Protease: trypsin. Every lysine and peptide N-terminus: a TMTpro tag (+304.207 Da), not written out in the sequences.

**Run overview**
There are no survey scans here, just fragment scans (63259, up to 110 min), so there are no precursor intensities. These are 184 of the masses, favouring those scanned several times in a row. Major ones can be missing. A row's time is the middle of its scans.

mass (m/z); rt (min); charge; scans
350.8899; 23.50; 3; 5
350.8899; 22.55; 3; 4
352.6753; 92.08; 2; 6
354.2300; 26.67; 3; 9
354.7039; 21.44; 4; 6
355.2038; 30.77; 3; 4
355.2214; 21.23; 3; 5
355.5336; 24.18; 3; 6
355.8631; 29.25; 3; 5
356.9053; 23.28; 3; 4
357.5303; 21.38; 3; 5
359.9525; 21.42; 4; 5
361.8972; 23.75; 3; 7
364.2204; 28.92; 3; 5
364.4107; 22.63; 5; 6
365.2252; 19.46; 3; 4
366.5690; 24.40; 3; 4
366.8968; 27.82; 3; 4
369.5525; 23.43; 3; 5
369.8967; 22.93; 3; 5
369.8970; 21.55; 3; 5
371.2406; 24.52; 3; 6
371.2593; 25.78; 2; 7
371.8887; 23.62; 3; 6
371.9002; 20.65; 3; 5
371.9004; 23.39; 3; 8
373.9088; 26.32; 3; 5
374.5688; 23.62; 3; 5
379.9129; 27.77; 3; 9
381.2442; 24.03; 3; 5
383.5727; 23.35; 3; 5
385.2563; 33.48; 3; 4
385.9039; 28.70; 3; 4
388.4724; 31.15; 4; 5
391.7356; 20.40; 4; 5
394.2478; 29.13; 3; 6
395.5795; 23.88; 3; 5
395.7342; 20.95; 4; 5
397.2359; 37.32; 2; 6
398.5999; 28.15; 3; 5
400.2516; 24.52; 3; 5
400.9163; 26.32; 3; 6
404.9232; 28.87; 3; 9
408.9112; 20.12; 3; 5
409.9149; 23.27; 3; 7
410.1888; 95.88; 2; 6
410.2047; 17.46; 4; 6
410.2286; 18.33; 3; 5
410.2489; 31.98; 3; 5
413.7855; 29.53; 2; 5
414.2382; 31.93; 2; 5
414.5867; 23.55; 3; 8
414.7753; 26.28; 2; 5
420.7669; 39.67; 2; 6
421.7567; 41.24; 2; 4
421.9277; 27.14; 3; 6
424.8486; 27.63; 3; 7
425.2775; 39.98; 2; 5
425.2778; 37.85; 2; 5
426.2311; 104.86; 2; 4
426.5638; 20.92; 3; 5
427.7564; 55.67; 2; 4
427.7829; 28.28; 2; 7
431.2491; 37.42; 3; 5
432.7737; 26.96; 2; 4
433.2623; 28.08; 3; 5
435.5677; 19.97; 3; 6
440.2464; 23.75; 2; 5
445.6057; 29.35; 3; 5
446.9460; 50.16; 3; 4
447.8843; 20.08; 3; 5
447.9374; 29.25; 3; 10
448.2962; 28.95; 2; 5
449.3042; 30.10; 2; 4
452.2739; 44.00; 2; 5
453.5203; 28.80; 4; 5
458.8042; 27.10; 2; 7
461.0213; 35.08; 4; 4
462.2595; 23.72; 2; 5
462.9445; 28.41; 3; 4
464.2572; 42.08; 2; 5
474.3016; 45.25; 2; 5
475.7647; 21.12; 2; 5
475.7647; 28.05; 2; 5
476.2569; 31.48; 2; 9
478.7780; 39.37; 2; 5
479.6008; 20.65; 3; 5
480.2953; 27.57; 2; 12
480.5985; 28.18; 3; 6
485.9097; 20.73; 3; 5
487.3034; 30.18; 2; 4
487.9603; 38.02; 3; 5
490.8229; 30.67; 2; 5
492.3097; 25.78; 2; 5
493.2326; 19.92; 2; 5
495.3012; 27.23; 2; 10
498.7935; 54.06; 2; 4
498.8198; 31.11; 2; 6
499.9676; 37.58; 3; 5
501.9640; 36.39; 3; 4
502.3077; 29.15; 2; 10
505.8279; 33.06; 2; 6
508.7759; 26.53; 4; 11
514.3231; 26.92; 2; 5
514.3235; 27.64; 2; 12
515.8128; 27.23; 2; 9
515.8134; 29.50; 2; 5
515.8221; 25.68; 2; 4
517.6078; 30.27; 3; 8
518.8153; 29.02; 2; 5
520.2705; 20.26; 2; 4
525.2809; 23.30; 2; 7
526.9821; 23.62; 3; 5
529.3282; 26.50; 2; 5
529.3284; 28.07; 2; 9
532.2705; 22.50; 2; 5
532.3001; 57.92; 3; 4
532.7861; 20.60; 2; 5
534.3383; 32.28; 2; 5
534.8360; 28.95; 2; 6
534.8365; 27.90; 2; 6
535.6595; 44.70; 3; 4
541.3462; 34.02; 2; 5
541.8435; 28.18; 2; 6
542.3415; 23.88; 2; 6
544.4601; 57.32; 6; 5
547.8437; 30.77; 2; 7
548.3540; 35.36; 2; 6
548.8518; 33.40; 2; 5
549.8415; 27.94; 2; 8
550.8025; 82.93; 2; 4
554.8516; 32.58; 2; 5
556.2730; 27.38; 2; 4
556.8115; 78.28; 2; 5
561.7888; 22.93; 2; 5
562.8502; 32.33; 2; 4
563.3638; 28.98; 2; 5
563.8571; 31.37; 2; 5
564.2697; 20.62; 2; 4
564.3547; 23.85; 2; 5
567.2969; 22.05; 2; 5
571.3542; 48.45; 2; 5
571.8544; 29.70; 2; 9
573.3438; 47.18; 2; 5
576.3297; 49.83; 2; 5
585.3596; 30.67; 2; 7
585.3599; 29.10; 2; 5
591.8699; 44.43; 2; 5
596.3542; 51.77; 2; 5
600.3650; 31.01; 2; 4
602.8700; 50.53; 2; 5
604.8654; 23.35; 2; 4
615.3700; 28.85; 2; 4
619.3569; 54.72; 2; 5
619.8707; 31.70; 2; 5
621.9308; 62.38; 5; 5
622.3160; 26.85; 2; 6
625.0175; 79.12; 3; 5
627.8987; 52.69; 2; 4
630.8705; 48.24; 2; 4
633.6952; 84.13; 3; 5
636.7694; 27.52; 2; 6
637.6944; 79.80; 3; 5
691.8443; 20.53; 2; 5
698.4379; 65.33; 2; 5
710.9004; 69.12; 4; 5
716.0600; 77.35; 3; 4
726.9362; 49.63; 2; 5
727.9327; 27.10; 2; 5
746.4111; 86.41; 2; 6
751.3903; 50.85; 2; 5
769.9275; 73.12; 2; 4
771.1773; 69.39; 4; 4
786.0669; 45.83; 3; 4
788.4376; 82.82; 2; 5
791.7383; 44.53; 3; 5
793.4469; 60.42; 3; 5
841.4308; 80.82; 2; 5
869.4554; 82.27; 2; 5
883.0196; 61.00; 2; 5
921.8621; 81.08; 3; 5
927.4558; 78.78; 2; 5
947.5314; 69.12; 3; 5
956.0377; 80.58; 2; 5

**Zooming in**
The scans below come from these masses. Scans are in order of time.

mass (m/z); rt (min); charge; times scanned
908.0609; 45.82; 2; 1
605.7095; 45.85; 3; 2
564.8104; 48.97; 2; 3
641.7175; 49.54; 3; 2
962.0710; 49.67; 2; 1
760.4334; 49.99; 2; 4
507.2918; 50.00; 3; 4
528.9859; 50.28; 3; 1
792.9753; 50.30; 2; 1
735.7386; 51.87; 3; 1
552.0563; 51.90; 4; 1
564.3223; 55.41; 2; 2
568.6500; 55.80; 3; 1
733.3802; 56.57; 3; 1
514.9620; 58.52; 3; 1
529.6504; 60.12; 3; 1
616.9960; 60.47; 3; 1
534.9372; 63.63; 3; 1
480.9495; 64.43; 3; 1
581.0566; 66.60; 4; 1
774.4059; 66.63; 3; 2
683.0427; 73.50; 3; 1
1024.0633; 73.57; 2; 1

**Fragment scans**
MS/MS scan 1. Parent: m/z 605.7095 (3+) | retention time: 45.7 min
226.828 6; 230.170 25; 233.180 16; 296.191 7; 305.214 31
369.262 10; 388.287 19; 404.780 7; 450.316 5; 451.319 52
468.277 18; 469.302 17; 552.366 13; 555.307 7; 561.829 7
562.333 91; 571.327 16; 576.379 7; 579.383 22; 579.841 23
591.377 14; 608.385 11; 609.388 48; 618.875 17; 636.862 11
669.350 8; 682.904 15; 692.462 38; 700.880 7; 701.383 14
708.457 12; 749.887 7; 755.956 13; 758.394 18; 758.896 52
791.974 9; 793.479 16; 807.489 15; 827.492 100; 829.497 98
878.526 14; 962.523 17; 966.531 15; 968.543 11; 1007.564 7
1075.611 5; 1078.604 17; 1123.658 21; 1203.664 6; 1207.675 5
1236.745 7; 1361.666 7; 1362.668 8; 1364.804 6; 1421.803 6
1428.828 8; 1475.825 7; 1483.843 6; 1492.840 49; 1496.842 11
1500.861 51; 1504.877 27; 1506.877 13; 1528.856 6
Plausible peptides:
- KAEADIQK: 0.99
Marked peaks: 562.333: b5++, 451.319: y1, 692.462: y3, 305.214: cleaved tag, 579.383: y2, 1123.658: b5, 1078.604: y7, 469.302: b3++, 618.875: b6++, 807.489: y4, 682.904: b7++, 878.526: y5, 369.262: b1++, 1007.564: y6, 1236.745: b6, 404.780: b2++, 1364.804: b7

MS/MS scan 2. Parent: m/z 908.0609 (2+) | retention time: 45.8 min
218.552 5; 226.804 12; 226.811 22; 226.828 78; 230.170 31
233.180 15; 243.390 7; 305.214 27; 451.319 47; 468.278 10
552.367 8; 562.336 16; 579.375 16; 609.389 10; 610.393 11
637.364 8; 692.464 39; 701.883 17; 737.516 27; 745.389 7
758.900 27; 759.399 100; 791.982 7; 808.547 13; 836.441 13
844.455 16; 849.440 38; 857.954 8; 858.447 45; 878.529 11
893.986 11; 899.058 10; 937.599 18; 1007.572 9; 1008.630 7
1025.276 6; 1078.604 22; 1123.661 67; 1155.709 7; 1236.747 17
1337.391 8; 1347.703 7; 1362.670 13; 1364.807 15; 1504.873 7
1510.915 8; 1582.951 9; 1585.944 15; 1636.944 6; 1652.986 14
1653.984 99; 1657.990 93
The same neutral mass as scan 1, at another charge and at about the same time. The peaks in common include that scan's b6, b7, y1, y2, y3, y5, y6 and y7.
Plausible peptides:
- KAEADIQK: 0.99
Marked peaks: 1123.661: b5, 451.319: y1, 692.464: y3, 737.516: b1, 305.214: cleaved tag, 1078.604: y7, 937.599: b3, 1236.747: b6, 562.336: b5++, 579.375: y2, 1364.807: b7, 808.547: b2, 878.529: y5, 899.058: precursor-H2O++, 1007.572: y6, 1008.630: b4

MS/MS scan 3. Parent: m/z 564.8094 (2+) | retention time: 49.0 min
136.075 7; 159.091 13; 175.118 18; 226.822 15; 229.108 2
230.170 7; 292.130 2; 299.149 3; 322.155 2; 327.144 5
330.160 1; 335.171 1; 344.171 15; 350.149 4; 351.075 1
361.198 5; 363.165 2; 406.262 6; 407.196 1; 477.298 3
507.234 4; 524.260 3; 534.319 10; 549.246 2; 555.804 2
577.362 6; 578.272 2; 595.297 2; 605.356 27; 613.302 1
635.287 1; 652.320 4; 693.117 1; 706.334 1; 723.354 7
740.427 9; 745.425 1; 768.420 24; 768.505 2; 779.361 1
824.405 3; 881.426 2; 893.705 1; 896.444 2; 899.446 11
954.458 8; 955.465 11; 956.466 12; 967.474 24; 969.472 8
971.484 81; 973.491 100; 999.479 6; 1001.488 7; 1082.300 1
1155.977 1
Plausible peptides:
- TAGAYWR: 0.99
Marked peaks: 605.356: b4, 768.420: b5, 175.118: y1, 344.171: y2-NH3, 159.091: W immonium, 534.319: b3, 740.427: a5, 136.075: Y immonium, 723.354: y6, 406.262: b1, 577.362: a4, 361.198: y2, 652.320: y5, 507.234: y3-NH3, 524.260: y3, 477.298: b2, 555.804: precursor-H2O++, 363.165: internal-AGAY, 578.272: y4-NH3, 595.297: y4, 292.130: internal-GAY, 635.287: y5-NH3, 706.334: y6-NH3

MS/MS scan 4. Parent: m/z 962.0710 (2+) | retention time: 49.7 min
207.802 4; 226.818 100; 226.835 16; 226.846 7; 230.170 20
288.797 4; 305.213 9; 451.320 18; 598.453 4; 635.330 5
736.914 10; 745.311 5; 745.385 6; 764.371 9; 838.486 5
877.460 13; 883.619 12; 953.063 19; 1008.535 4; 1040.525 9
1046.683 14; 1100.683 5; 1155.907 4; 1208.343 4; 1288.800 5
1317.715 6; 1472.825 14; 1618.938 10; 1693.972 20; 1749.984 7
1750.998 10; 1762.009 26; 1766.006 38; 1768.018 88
Plausible peptides:
- GGSEELYKK: 0.99
Marked peaks: 953.063: precursor-H2O++, 451.320: y1, 1046.683: y3, 1472.825: b8, 877.460: b6, 883.619: y2, 736.914: b8++, 1040.525: b7, 764.371: b5, 305.213: cleaved tag, 635.330: b4, 1288.800: y5

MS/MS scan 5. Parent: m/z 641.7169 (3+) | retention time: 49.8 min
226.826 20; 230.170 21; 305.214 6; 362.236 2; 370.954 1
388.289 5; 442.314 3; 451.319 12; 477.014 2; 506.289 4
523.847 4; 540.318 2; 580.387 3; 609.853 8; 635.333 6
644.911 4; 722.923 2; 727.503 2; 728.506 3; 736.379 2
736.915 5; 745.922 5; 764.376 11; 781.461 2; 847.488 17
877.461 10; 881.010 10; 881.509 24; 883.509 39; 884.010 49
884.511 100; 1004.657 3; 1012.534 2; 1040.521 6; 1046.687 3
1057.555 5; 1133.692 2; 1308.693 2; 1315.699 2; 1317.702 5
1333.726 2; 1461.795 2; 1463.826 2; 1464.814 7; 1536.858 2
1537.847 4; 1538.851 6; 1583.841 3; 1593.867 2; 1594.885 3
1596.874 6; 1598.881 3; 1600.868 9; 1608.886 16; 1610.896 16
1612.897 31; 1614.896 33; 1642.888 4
The same neutral mass as scan 4, at another charge and at about the same time. Recurring here: scan 4's b4, b5, b6, b7, b8++, y1 and y3.
Plausible peptides:
- GGSEELYKK: 0.90
Marked peaks: 451.319: y1, 764.376: b5, 877.461: b6, 1040.521: b7, 635.333: b4, 305.214: cleaved tag, 736.915: b8++, 506.289: b3, 644.911: y5++, 523.847: y3++, 580.387: y4++, 1046.687: y3, 442.314: y2++, 362.236: b1, 1012.534: a7, 736.379: a5, 781.461: y8++

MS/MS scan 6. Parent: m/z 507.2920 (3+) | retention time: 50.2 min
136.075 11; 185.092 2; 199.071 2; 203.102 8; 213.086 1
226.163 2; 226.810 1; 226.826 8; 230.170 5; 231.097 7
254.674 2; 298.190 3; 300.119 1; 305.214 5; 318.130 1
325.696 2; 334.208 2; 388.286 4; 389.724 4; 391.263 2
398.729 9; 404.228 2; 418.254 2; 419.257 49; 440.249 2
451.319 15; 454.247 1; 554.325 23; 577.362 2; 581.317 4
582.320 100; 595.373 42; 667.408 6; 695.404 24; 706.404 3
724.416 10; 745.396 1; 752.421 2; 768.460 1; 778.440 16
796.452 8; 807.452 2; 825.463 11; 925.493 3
Plausible peptides:
- NYITESGK: 0.99
Marked peaks: 582.320: b2, 419.257: b1, 595.373: y3, 695.404: b3, 554.325: a2, 778.440: b4-H2O, 451.319: y1, 136.075: Y immonium, 825.463: y5, 724.416: y4, 796.452: b4, 203.102: internal-TE-CO, 231.097: internal-TE, 667.408: a3, 305.214: cleaved tag, 706.404: y4-H2O, 925.493: b5, 298.190: y3++, 807.452: y5-H2O, 226.163: y1++, 577.362: y3-H2O, 254.674: y2++, 391.263: a1, 404.228: y5-H2O++, 318.130: internal-TES, 213.086: internal-TE-H2O, 768.460: a4, 300.119: internal-TES-H2O

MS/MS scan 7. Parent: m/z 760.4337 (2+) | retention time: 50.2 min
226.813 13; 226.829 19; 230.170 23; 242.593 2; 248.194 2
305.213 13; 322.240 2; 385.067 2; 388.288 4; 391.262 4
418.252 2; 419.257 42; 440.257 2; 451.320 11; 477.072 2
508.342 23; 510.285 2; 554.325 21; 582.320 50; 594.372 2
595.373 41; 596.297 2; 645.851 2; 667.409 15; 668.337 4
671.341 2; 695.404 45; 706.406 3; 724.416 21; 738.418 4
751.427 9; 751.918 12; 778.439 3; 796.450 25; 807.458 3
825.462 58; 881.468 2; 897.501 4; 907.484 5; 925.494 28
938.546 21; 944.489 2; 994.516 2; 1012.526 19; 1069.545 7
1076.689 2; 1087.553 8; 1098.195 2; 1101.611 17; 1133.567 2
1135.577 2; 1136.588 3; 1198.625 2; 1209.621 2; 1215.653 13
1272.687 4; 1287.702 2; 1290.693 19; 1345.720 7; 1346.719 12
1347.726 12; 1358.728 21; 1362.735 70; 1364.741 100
The same neutral mass as scan 6, in a different charge state and at about the same time. The peaks in common include scan 6's b2, b3, b4, b5, y1, y3, y4 and y5.
Plausible peptides:
- NYITESGK: 0.99
Marked peaks: 825.462: y5, 582.320: b2, 695.404: b3, 419.257: b1, 595.373: y3, 925.494: b5, 796.450: b4, 508.342: y2, 938.546: y6, 724.416: y4, 554.325: a2, 1012.526: b6, 1101.611: y7, 667.409: a3, 305.213: cleaved tag, 751.918: precursor-NH3++, 451.320: y1, 751.427: precursor-H2O++, 1069.545: b7, 907.484: b5-H2O, 391.262: a1, 897.501: a5, 778.439: b4-H2O, 807.458: y5-H2O, 706.406: y4-H2O, 994.516: b6-H2O

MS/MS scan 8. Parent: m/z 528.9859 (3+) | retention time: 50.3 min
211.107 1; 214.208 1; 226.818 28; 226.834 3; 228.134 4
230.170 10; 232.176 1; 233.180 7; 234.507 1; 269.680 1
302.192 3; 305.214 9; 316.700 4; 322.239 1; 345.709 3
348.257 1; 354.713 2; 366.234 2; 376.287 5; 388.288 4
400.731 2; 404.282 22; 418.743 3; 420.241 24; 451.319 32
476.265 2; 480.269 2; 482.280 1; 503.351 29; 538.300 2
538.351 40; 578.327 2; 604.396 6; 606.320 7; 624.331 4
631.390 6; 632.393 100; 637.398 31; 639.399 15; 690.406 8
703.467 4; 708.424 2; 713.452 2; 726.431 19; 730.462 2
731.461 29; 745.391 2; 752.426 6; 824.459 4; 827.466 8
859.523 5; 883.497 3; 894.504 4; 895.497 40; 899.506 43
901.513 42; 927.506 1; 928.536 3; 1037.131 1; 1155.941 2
Plausible peptides:
- VVEVQSTSK: 0.99
Marked peaks: 632.393: b3, 538.351: y2, 451.319: y1, 731.461: b4, 503.351: b2, 404.282: b1, 726.431: y4, 639.399: y3, 305.214: cleaved tag, 604.396: a3, 859.523: b5, 376.287: a1, 703.467: a4, 228.134: internal-VQ, 418.743: y5-H2O++, 928.536: b6-H2O, 354.713: y4-H2O++, 713.452: b4-H2O, 708.424: y4-H2O, 269.680: y2++

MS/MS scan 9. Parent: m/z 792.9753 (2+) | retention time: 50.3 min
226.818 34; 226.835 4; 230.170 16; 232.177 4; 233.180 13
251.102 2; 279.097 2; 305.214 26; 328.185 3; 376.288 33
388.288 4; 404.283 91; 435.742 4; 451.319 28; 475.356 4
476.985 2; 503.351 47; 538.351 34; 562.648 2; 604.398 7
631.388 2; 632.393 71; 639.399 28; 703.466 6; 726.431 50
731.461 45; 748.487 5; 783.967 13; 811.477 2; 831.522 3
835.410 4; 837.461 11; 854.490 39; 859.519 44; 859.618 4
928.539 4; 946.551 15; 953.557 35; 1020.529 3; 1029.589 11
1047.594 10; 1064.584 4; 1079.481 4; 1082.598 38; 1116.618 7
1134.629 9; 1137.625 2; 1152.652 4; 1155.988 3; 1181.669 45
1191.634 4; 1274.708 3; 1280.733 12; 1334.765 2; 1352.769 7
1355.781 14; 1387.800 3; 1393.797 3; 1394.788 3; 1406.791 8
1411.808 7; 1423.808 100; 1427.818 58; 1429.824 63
The same neutral mass as scan 8, at another charge and at about the same time. The peaks in common include scan 8's b2, b3, b4, b5, y1, y2, y3 and y4.
Plausible peptides:
- VVEVQSTSK: 0.99
Marked peaks: 404.283: b1, 632.393: b3, 726.431: y4, 503.351: b2, 1181.669: y8, 731.461: b4, 859.519: b5, 854.490: y5, 1082.598: y7, 953.557: y6, 538.351: y2, 376.288: a1, 451.319: y1, 639.399: y3, 305.214: cleaved tag, 946.551: b6, 783.967: precursor-H2O++, 837.461: y5-NH3, 1029.589: b7-H2O, 1047.594: b7, 1134.629: b8, 1116.618: b8-H2O, 604.398: a3, 703.466: a4, 1064.584: y7-H2O, 928.539: b6-H2O, 475.356: a2, 328.185: internal-VEV, 831.522: a5

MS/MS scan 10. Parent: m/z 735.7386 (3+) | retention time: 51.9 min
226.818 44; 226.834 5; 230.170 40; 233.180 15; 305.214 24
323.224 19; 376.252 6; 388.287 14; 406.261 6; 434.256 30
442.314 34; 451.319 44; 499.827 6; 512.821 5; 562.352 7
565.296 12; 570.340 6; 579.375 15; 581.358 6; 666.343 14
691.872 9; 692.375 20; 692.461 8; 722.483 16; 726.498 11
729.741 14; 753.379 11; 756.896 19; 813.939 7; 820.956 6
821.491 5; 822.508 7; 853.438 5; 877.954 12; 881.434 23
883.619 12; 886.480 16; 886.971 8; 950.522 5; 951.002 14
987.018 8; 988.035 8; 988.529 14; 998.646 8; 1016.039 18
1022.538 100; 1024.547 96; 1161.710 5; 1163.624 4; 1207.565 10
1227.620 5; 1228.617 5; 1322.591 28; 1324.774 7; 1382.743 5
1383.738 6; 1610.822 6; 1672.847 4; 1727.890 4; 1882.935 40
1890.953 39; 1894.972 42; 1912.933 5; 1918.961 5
Plausible peptides:
- EMTSQYYDKK: 0.99
Marked peaks: 451.319: y1, 442.314: y2++, 434.256: b1, 1322.591: b8, 305.214: cleaved tag, 881.434: b5, 886.480: y9++, 729.741: precursor-H2O+++, 666.343: b3, 877.954: b9++, 565.296: b2, 883.619: y2, 753.379: b4, 1207.565: b7, 998.646: y3, 1324.774: y5, 499.827: y3++, 820.956: y8++, 581.358: y4++, 406.261: a1, 1161.710: y4, 853.438: a5

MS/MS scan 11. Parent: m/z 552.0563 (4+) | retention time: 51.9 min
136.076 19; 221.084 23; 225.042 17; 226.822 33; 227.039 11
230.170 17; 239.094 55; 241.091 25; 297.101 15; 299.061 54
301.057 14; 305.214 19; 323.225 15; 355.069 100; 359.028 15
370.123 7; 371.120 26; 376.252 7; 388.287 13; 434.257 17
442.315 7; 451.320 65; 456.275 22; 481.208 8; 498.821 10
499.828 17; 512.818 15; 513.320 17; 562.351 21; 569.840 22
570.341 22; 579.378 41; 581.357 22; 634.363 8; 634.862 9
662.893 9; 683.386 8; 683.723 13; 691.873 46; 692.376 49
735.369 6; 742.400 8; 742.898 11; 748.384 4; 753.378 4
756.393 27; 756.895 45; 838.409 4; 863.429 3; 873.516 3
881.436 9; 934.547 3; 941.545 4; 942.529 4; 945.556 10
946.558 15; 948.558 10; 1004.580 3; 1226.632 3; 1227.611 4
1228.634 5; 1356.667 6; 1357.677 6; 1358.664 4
The same neutral mass as scan 10, at another charge and at about the same time. Shared peaks include scan 10's b1, b4, b5, y1, y2++, y3++ and y4++.
Plausible peptides:
- EMTSQYYDKK: 0.99
Marked peaks: 451.320: y1, 581.357: y4++, 305.214: cleaved tag, 136.076: Y immonium, 499.828: y3++, 434.257: b1, 881.436: b5, 662.893: y5++, 442.315: y2++, 735.369: b4-H2O, 753.378: b4, 863.429: b5-H2O

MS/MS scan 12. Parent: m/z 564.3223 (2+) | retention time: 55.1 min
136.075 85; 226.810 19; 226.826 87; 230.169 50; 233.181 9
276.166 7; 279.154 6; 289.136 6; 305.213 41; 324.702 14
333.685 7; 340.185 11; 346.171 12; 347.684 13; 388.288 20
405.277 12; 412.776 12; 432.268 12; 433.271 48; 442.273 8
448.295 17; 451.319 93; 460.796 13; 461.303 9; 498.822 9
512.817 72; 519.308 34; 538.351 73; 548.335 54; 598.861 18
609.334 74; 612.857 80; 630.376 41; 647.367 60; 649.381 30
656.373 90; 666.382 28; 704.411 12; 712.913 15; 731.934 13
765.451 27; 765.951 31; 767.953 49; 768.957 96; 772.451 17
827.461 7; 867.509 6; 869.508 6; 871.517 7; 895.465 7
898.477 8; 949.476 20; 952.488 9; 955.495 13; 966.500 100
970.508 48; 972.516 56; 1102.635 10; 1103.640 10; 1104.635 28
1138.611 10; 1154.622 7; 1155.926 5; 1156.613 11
Plausible peptides:
- VDFVSTR: 0.80
Marked peaks: 609.334: y5, 305.213: cleaved tag, 519.308: b2, 666.382: b3, 765.451: b4, 346.171: y3-NH3, 276.166: y2

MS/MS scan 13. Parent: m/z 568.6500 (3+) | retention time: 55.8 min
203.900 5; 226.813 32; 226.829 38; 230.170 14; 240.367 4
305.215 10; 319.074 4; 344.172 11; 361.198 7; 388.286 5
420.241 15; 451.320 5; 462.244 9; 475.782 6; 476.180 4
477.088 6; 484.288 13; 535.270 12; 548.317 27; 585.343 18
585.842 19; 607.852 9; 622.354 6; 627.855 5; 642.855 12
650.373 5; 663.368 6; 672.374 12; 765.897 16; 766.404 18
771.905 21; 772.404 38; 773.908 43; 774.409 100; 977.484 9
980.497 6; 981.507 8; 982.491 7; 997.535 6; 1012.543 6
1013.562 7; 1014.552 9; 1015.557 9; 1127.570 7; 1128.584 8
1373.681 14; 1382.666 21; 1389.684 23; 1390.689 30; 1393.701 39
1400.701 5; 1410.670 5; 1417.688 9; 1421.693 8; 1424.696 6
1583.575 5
Plausible peptides:
- DDKQFTWR: 0.99
Marked peaks: 548.317: b4++, 585.842: y6++ 13C, 585.343: y6++, 420.241: b1, 484.288: b3++, 535.270: b2, 672.374: b6++, 642.855: y7++, 344.172: y2-NH3, 305.215: cleaved tag, 462.244: y3, 361.198: y2, 663.368: b6-H2O++

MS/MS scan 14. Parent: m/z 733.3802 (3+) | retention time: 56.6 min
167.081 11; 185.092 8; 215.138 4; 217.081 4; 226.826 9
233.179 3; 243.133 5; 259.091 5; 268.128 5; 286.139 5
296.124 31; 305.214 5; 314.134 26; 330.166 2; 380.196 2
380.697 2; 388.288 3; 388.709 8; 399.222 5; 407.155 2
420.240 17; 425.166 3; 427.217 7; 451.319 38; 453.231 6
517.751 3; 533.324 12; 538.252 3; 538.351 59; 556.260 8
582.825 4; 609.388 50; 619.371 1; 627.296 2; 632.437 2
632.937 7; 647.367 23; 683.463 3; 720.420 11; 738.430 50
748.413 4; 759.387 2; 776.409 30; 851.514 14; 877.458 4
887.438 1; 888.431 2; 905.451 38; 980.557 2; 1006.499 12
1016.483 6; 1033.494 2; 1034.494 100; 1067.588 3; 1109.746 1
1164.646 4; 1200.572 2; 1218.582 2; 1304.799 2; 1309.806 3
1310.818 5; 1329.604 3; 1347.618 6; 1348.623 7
Plausible peptides:
- DLNEEEPSEIEASK: 0.99
Marked peaks: 1034.494: b6, 538.351: y2, 738.430: y4, 609.388: y3, 905.451: b5, 451.319: y1, 296.124: internal-EPS-H2O, 776.409: b4, 314.134: internal-EPS, 647.367: b3, 420.240: b1, 851.514: y5, 533.324: b2, 1006.499: a6, 720.420: y4-H2O, 167.081: internal-PS-H2O, 185.092: internal-PS, 556.260: internal-PSEIE, 1348.623: b9 13C, 427.217: internal-PSEI, 1347.618: b9, 1016.483: b6-H2O, 243.133: internal-EI, 305.214: cleaved tag, 259.091: internal-EE, 582.825: y8++, 217.081: internal-SE, 748.413: a4, 877.458: a5, 215.138: internal-EI-CO, 1164.646: y8, 1067.588: y7, 1329.604: b9-H2O, 1218.582: b8, 330.166: internal-SEI, 759.387: b4-NH3, 1200.572: b8-H2O, 888.431: b5-NH3, 627.296: internal-PSEIEA, 980.557: y6, 619.371: a3, 887.438: b5-H2O

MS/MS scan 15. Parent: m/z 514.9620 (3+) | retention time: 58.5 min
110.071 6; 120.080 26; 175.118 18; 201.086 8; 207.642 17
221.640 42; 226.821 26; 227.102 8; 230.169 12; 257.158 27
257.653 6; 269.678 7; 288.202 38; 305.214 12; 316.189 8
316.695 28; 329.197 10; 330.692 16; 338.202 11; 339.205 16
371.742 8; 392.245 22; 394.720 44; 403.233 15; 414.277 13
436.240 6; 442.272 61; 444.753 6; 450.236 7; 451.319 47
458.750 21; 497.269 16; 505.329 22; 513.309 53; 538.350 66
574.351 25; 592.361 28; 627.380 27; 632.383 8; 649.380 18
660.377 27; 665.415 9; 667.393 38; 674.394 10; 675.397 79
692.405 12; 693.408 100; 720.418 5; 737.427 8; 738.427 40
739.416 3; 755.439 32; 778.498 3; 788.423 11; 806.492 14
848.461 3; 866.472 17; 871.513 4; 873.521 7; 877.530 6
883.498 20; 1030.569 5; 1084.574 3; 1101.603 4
Plausible peptides:
- HAFQQLPELR: 0.99
Marked peaks: 442.272: b1, 513.309: b2, 394.720: b4++, 221.640: b1++, 288.202: y2, 755.439: y6, 660.377: b3, 627.380: y5, 257.158: b2++, 120.080: F immonium, 458.750: b5++, 883.498: y7, 175.118: y1, 866.472: y7-NH3, 330.692: b3++, 497.269: y4-NH3, 414.277: a1, 305.214: cleaved tag, 632.383: a3, 737.427: y6-H2O, 227.102: internal-PE, 450.236: b5-NH3++, 110.071: H immonium, 257.653: y4++, 1030.569: y8, 1101.603: y9, 1084.574: y9-NH3
Likely co-fragmented peptide: SISTIAESK, charge 3, m/z 515.31; its peaks: 451.319: y1, 505.329: b2, 538.350: y2, 592.361: b3, 667.393: y3, 693.408: b4, 738.427: y4, 806.492: b5, 877.530: b6

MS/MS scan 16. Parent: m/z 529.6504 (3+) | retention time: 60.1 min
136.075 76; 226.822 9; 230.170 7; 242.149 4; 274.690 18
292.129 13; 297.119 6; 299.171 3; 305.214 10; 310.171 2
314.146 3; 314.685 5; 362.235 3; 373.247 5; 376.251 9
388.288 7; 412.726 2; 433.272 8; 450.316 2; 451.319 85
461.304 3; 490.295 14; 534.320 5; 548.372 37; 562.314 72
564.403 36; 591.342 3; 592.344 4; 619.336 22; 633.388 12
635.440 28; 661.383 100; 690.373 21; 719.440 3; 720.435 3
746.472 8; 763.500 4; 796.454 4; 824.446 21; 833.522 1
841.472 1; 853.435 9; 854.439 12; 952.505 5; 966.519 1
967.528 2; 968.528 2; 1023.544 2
Plausible peptides:
- GAEVYQAIK: 0.99
Marked peaks: 661.383: b4, 451.319: y1, 136.075: Y immonium, 562.314: b3, 564.403: y2, 635.440: y3, 824.446: b5, 292.129: internal-YQ, 633.388: a4, 305.214: cleaved tag, 746.472: y4-NH3, 433.272: b2, 534.320: a3, 952.505: b6, 763.500: y4, 796.454: a5, 362.235: b1, 1023.544: b7
Likely co-fragmented peptide: ANEAYLQGQLGNPK, charge 4, m/z 528.55; its peaks: 490.295: b2, 548.372: y2, 619.336: b3, 690.373: b4, 719.440: y4, 853.435: b5, 966.519: b6

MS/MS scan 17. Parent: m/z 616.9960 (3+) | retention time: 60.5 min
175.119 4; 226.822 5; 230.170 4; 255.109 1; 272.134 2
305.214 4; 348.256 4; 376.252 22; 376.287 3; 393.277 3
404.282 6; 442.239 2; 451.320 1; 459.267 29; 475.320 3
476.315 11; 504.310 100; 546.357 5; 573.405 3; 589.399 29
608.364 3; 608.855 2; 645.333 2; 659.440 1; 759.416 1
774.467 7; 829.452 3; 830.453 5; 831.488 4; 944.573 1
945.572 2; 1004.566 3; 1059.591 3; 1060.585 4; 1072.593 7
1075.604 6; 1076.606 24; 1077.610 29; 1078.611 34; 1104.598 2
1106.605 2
Plausible peptides: unassigned

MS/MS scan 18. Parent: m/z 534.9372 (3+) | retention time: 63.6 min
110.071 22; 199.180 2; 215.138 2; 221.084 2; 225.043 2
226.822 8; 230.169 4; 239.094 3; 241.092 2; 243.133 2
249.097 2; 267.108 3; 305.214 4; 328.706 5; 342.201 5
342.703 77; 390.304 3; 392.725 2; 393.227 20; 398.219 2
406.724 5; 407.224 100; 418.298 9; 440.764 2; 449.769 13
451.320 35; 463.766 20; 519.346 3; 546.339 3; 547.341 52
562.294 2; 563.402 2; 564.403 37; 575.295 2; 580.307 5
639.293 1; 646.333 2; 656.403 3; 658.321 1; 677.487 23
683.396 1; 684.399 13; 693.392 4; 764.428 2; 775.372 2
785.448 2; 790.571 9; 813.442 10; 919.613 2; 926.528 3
Plausible peptides:
- GMSLAEASVM[Oxidation]MR: 0.50
- GMSLAEASVMM[Oxidation]R: 0.35
The doubt is over which residue is modified.
Marked peaks under the best match: 580.307: b3, 693.392: b4, 305.214: cleaved tag, 562.294: b3-H2O, 575.295: y5-CH4SO, 646.333: y6-CH4SO, 775.372: y7-CH4SO, 764.428: b5, 639.293: y5
Likely co-fragmented peptide: IEHEIIIK, charge 3, m/z 535.01; its peaks: 451.320: y1, 547.341: b2, 564.403: y2, 677.487: y3, 684.399: b3, 790.571: y4, 813.442: b4, 919.613: y5, 926.528: b5

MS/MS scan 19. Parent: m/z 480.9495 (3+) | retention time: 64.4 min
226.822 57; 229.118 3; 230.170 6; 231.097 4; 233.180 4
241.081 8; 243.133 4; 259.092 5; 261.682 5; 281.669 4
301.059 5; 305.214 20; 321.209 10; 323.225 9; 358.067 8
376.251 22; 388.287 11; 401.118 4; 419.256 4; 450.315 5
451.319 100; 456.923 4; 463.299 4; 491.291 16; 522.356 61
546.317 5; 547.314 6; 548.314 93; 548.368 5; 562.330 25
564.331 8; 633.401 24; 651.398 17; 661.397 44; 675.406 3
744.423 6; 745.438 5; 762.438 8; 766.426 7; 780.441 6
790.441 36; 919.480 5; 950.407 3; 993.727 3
Plausible peptides:
- WGIEEAK: 0.85
Marked peaks: 451.319: y1, 548.314: b2, 522.356: y2, 661.397: b3, 790.441: b4, 633.401: a3, 305.214: cleaved tag, 651.398: y3, 491.291: b1, 241.081: internal-EE-H2O, 780.441: y4, 919.480: b5, 259.092: internal-EE, 261.682: y2++, 231.097: internal-EE-CO, 463.299: a1, 243.133: internal-IE

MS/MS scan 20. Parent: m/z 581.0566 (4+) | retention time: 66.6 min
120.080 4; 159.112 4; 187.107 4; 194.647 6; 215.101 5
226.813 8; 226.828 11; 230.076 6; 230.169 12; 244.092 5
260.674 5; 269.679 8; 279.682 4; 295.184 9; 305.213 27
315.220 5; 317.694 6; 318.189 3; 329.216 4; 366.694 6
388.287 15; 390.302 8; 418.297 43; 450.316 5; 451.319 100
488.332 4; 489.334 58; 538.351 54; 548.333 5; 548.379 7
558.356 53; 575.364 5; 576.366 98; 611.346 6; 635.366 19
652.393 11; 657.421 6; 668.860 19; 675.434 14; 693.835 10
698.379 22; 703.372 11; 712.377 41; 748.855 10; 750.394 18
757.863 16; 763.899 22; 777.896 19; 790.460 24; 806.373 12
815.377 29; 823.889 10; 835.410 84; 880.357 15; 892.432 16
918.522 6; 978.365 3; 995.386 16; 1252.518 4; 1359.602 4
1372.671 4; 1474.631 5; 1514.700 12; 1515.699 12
Plausible peptides:
- LASVDQFRDSMDNSK: 0.95
Marked peaks: 451.319: y1, 576.366: b3, 835.410: b12++, 489.334: b2, 538.351: y2, 558.356: b3-H2O, 418.297: b1, 712.377: b10++, 815.377: y11-NH3++, 305.213: cleaved tag, 790.460: b5, 777.896: b11++, 668.860: b9++, 635.366: y3-NH3, 750.394: y4-NH3, 892.432: b13++, 757.863: y10-NH3++, 675.434: b4, 703.372: b10-H2O++, 652.393: y3, 693.835: y9-NH3++, 823.889: y11++, 390.302: a1, 269.679: y2++, 611.346: b8++, 317.694: y3-H2O++, 230.076: internal-DN, 657.421: b4-H2O, 918.522: b6, 260.674: y2-H2O++, 215.101: internal-VD, 244.092: internal-DQ, 159.112: internal-SV-CO, 120.080: F immonium, 187.107: internal-SV, 318.189: y3-NH3++

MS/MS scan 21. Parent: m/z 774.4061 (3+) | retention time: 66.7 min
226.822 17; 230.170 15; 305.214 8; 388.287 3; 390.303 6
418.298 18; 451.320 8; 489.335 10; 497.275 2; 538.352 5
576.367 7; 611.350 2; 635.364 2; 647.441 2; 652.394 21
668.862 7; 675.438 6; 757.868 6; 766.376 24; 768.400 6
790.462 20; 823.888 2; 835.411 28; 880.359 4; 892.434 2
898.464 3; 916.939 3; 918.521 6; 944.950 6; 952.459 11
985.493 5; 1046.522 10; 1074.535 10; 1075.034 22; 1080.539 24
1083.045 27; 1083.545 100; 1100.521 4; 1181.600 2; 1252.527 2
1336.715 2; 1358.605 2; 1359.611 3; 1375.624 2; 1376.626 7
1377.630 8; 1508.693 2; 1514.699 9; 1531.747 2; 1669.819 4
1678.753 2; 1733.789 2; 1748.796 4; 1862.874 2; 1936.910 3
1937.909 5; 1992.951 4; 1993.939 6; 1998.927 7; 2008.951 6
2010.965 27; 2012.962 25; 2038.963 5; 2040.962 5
The same neutral mass as scan 20, in a different charge state and at about the same time. Shared peaks include that scan's b8++, b9++, b12++, b13++, y1, y2, y3 and y11++.
Plausible peptides:
- LASVDQFRDSMDNSK: 0.98
Marked peaks: 835.411: b12++, 766.376: y10++, 652.394: y3, 790.462: b5, 418.298: b1, 952.459: y14++, 489.335: b2, 305.214: cleaved tag, 451.320: y1, 668.862: b9++, 576.367: b3, 918.521: b6, 390.303: a1, 757.868: y10-NH3++, 675.438: b4, 768.400: precursor-H2O+++, 985.493: y6, 538.352: y2, 1669.819: b12, 1100.521: y7, 898.464: y5, 916.939: y13++, 635.364: y3-NH3, 823.888: y11++, 1531.747: y10, 611.350: b8++, 1336.715: b9, 892.434: b13++, 647.441: a4

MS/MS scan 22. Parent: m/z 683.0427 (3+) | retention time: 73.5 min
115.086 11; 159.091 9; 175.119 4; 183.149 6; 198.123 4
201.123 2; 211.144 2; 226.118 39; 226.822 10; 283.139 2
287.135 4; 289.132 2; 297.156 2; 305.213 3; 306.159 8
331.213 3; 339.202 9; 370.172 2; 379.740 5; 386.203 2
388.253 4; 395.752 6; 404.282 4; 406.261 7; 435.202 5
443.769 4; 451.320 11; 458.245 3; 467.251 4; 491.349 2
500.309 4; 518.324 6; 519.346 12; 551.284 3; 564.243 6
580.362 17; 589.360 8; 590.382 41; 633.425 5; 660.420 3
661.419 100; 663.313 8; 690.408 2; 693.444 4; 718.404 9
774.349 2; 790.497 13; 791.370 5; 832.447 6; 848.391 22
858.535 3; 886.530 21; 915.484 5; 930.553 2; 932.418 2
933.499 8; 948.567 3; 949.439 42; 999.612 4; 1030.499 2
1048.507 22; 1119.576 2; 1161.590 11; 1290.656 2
Plausible peptides:
- TLAAPQLVTGQVEEMR: 0.99
Marked peaks: 661.419: b4, 949.439: y8, 590.382: b3, 226.118: internal-PQ, 1048.507: y9, 848.391: y7, 886.530: b6, 519.346: b2, 1161.590: y10, 339.202: internal-PQL, 663.313: y5, 306.159: y2, 406.261: b1, 564.243: y4, 791.370: y6, 435.202: y3, 633.425: a4, 175.119: y1, 198.123: internal-PQ-CO, 999.612: b7, 287.135: internal-TGQ, 858.535: a6, 305.213: cleaved tag, 201.123: internal-VT, 297.156: internal-APQ, 289.132: y2-NH3, 932.418: y8-NH3, 774.349: y6-NH3, 1030.499: y9-H2O, 491.349: a2, 386.203: internal-VTGQ
Likely co-fragmented peptide: VNAENTWMSGPQYGTPIEK, charge 4, m/z 683.35; its peaks: 451.320: y1, 518.324: b2, 580.362: y2, 589.360: b3, 693.444: y3, 718.404: b4, 790.497: y4, 832.447: b5, 933.499: b6, 948.567: y6, 1119.576: b7

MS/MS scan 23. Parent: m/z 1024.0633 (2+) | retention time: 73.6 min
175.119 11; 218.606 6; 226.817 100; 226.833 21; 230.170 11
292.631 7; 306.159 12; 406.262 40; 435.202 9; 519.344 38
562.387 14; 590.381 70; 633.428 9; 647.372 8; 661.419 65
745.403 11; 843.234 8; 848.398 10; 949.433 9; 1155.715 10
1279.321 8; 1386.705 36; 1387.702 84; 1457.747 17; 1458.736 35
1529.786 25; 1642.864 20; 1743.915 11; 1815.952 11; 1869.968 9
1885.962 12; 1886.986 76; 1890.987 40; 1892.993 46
Same neutral mass as scan 22, in a different charge state and at about the same time. Recurring here: that scan's b2, b3, b4, y1, y2, y3, y7 and y8.
Plausible peptides:
- TLAAPQLVTGQVEEMR: 0.99
Marked peaks: 590.381: b3, 661.419: b4, 406.262: b1, 519.344: b2, 1386.705: y12, 1457.747: y13, 562.387: a3, 306.159: y2, 175.119: y1, 848.398: y7, 435.202: y3, 633.428: a4, 949.433: y8

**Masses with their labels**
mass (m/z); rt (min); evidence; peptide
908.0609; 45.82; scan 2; KAEADIQK
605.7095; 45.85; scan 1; KAEADIQK
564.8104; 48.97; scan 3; TAGAYWR
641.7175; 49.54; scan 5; GGSEELYKK
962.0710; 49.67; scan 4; GGSEELYKK
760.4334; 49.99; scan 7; NYITESGK
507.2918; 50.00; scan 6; NYITESGK
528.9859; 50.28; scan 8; VVEVQSTSK
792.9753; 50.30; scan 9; VVEVQSTSK
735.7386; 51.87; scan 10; EMTSQYYDKK
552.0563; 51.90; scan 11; EMTSQYYDKK
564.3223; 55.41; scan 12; VDFVSTR (uncertain)
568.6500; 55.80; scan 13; DDKQFTWR
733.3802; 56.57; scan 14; DLNEEEPSEIEASK
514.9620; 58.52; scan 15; HAFQQLPELR
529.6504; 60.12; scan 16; GAEVYQAIK
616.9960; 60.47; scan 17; no label
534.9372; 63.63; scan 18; GMSLAEASVM[Oxidation]MR (site uncertain)
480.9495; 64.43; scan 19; WGIEEAK
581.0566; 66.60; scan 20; LASVDQFRDSMDNSK
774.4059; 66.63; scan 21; LASVDQFRDSMDNSK
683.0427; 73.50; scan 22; TLAAPQLVTGQVEEMR
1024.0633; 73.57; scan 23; TLAAPQLVTGQVEEMR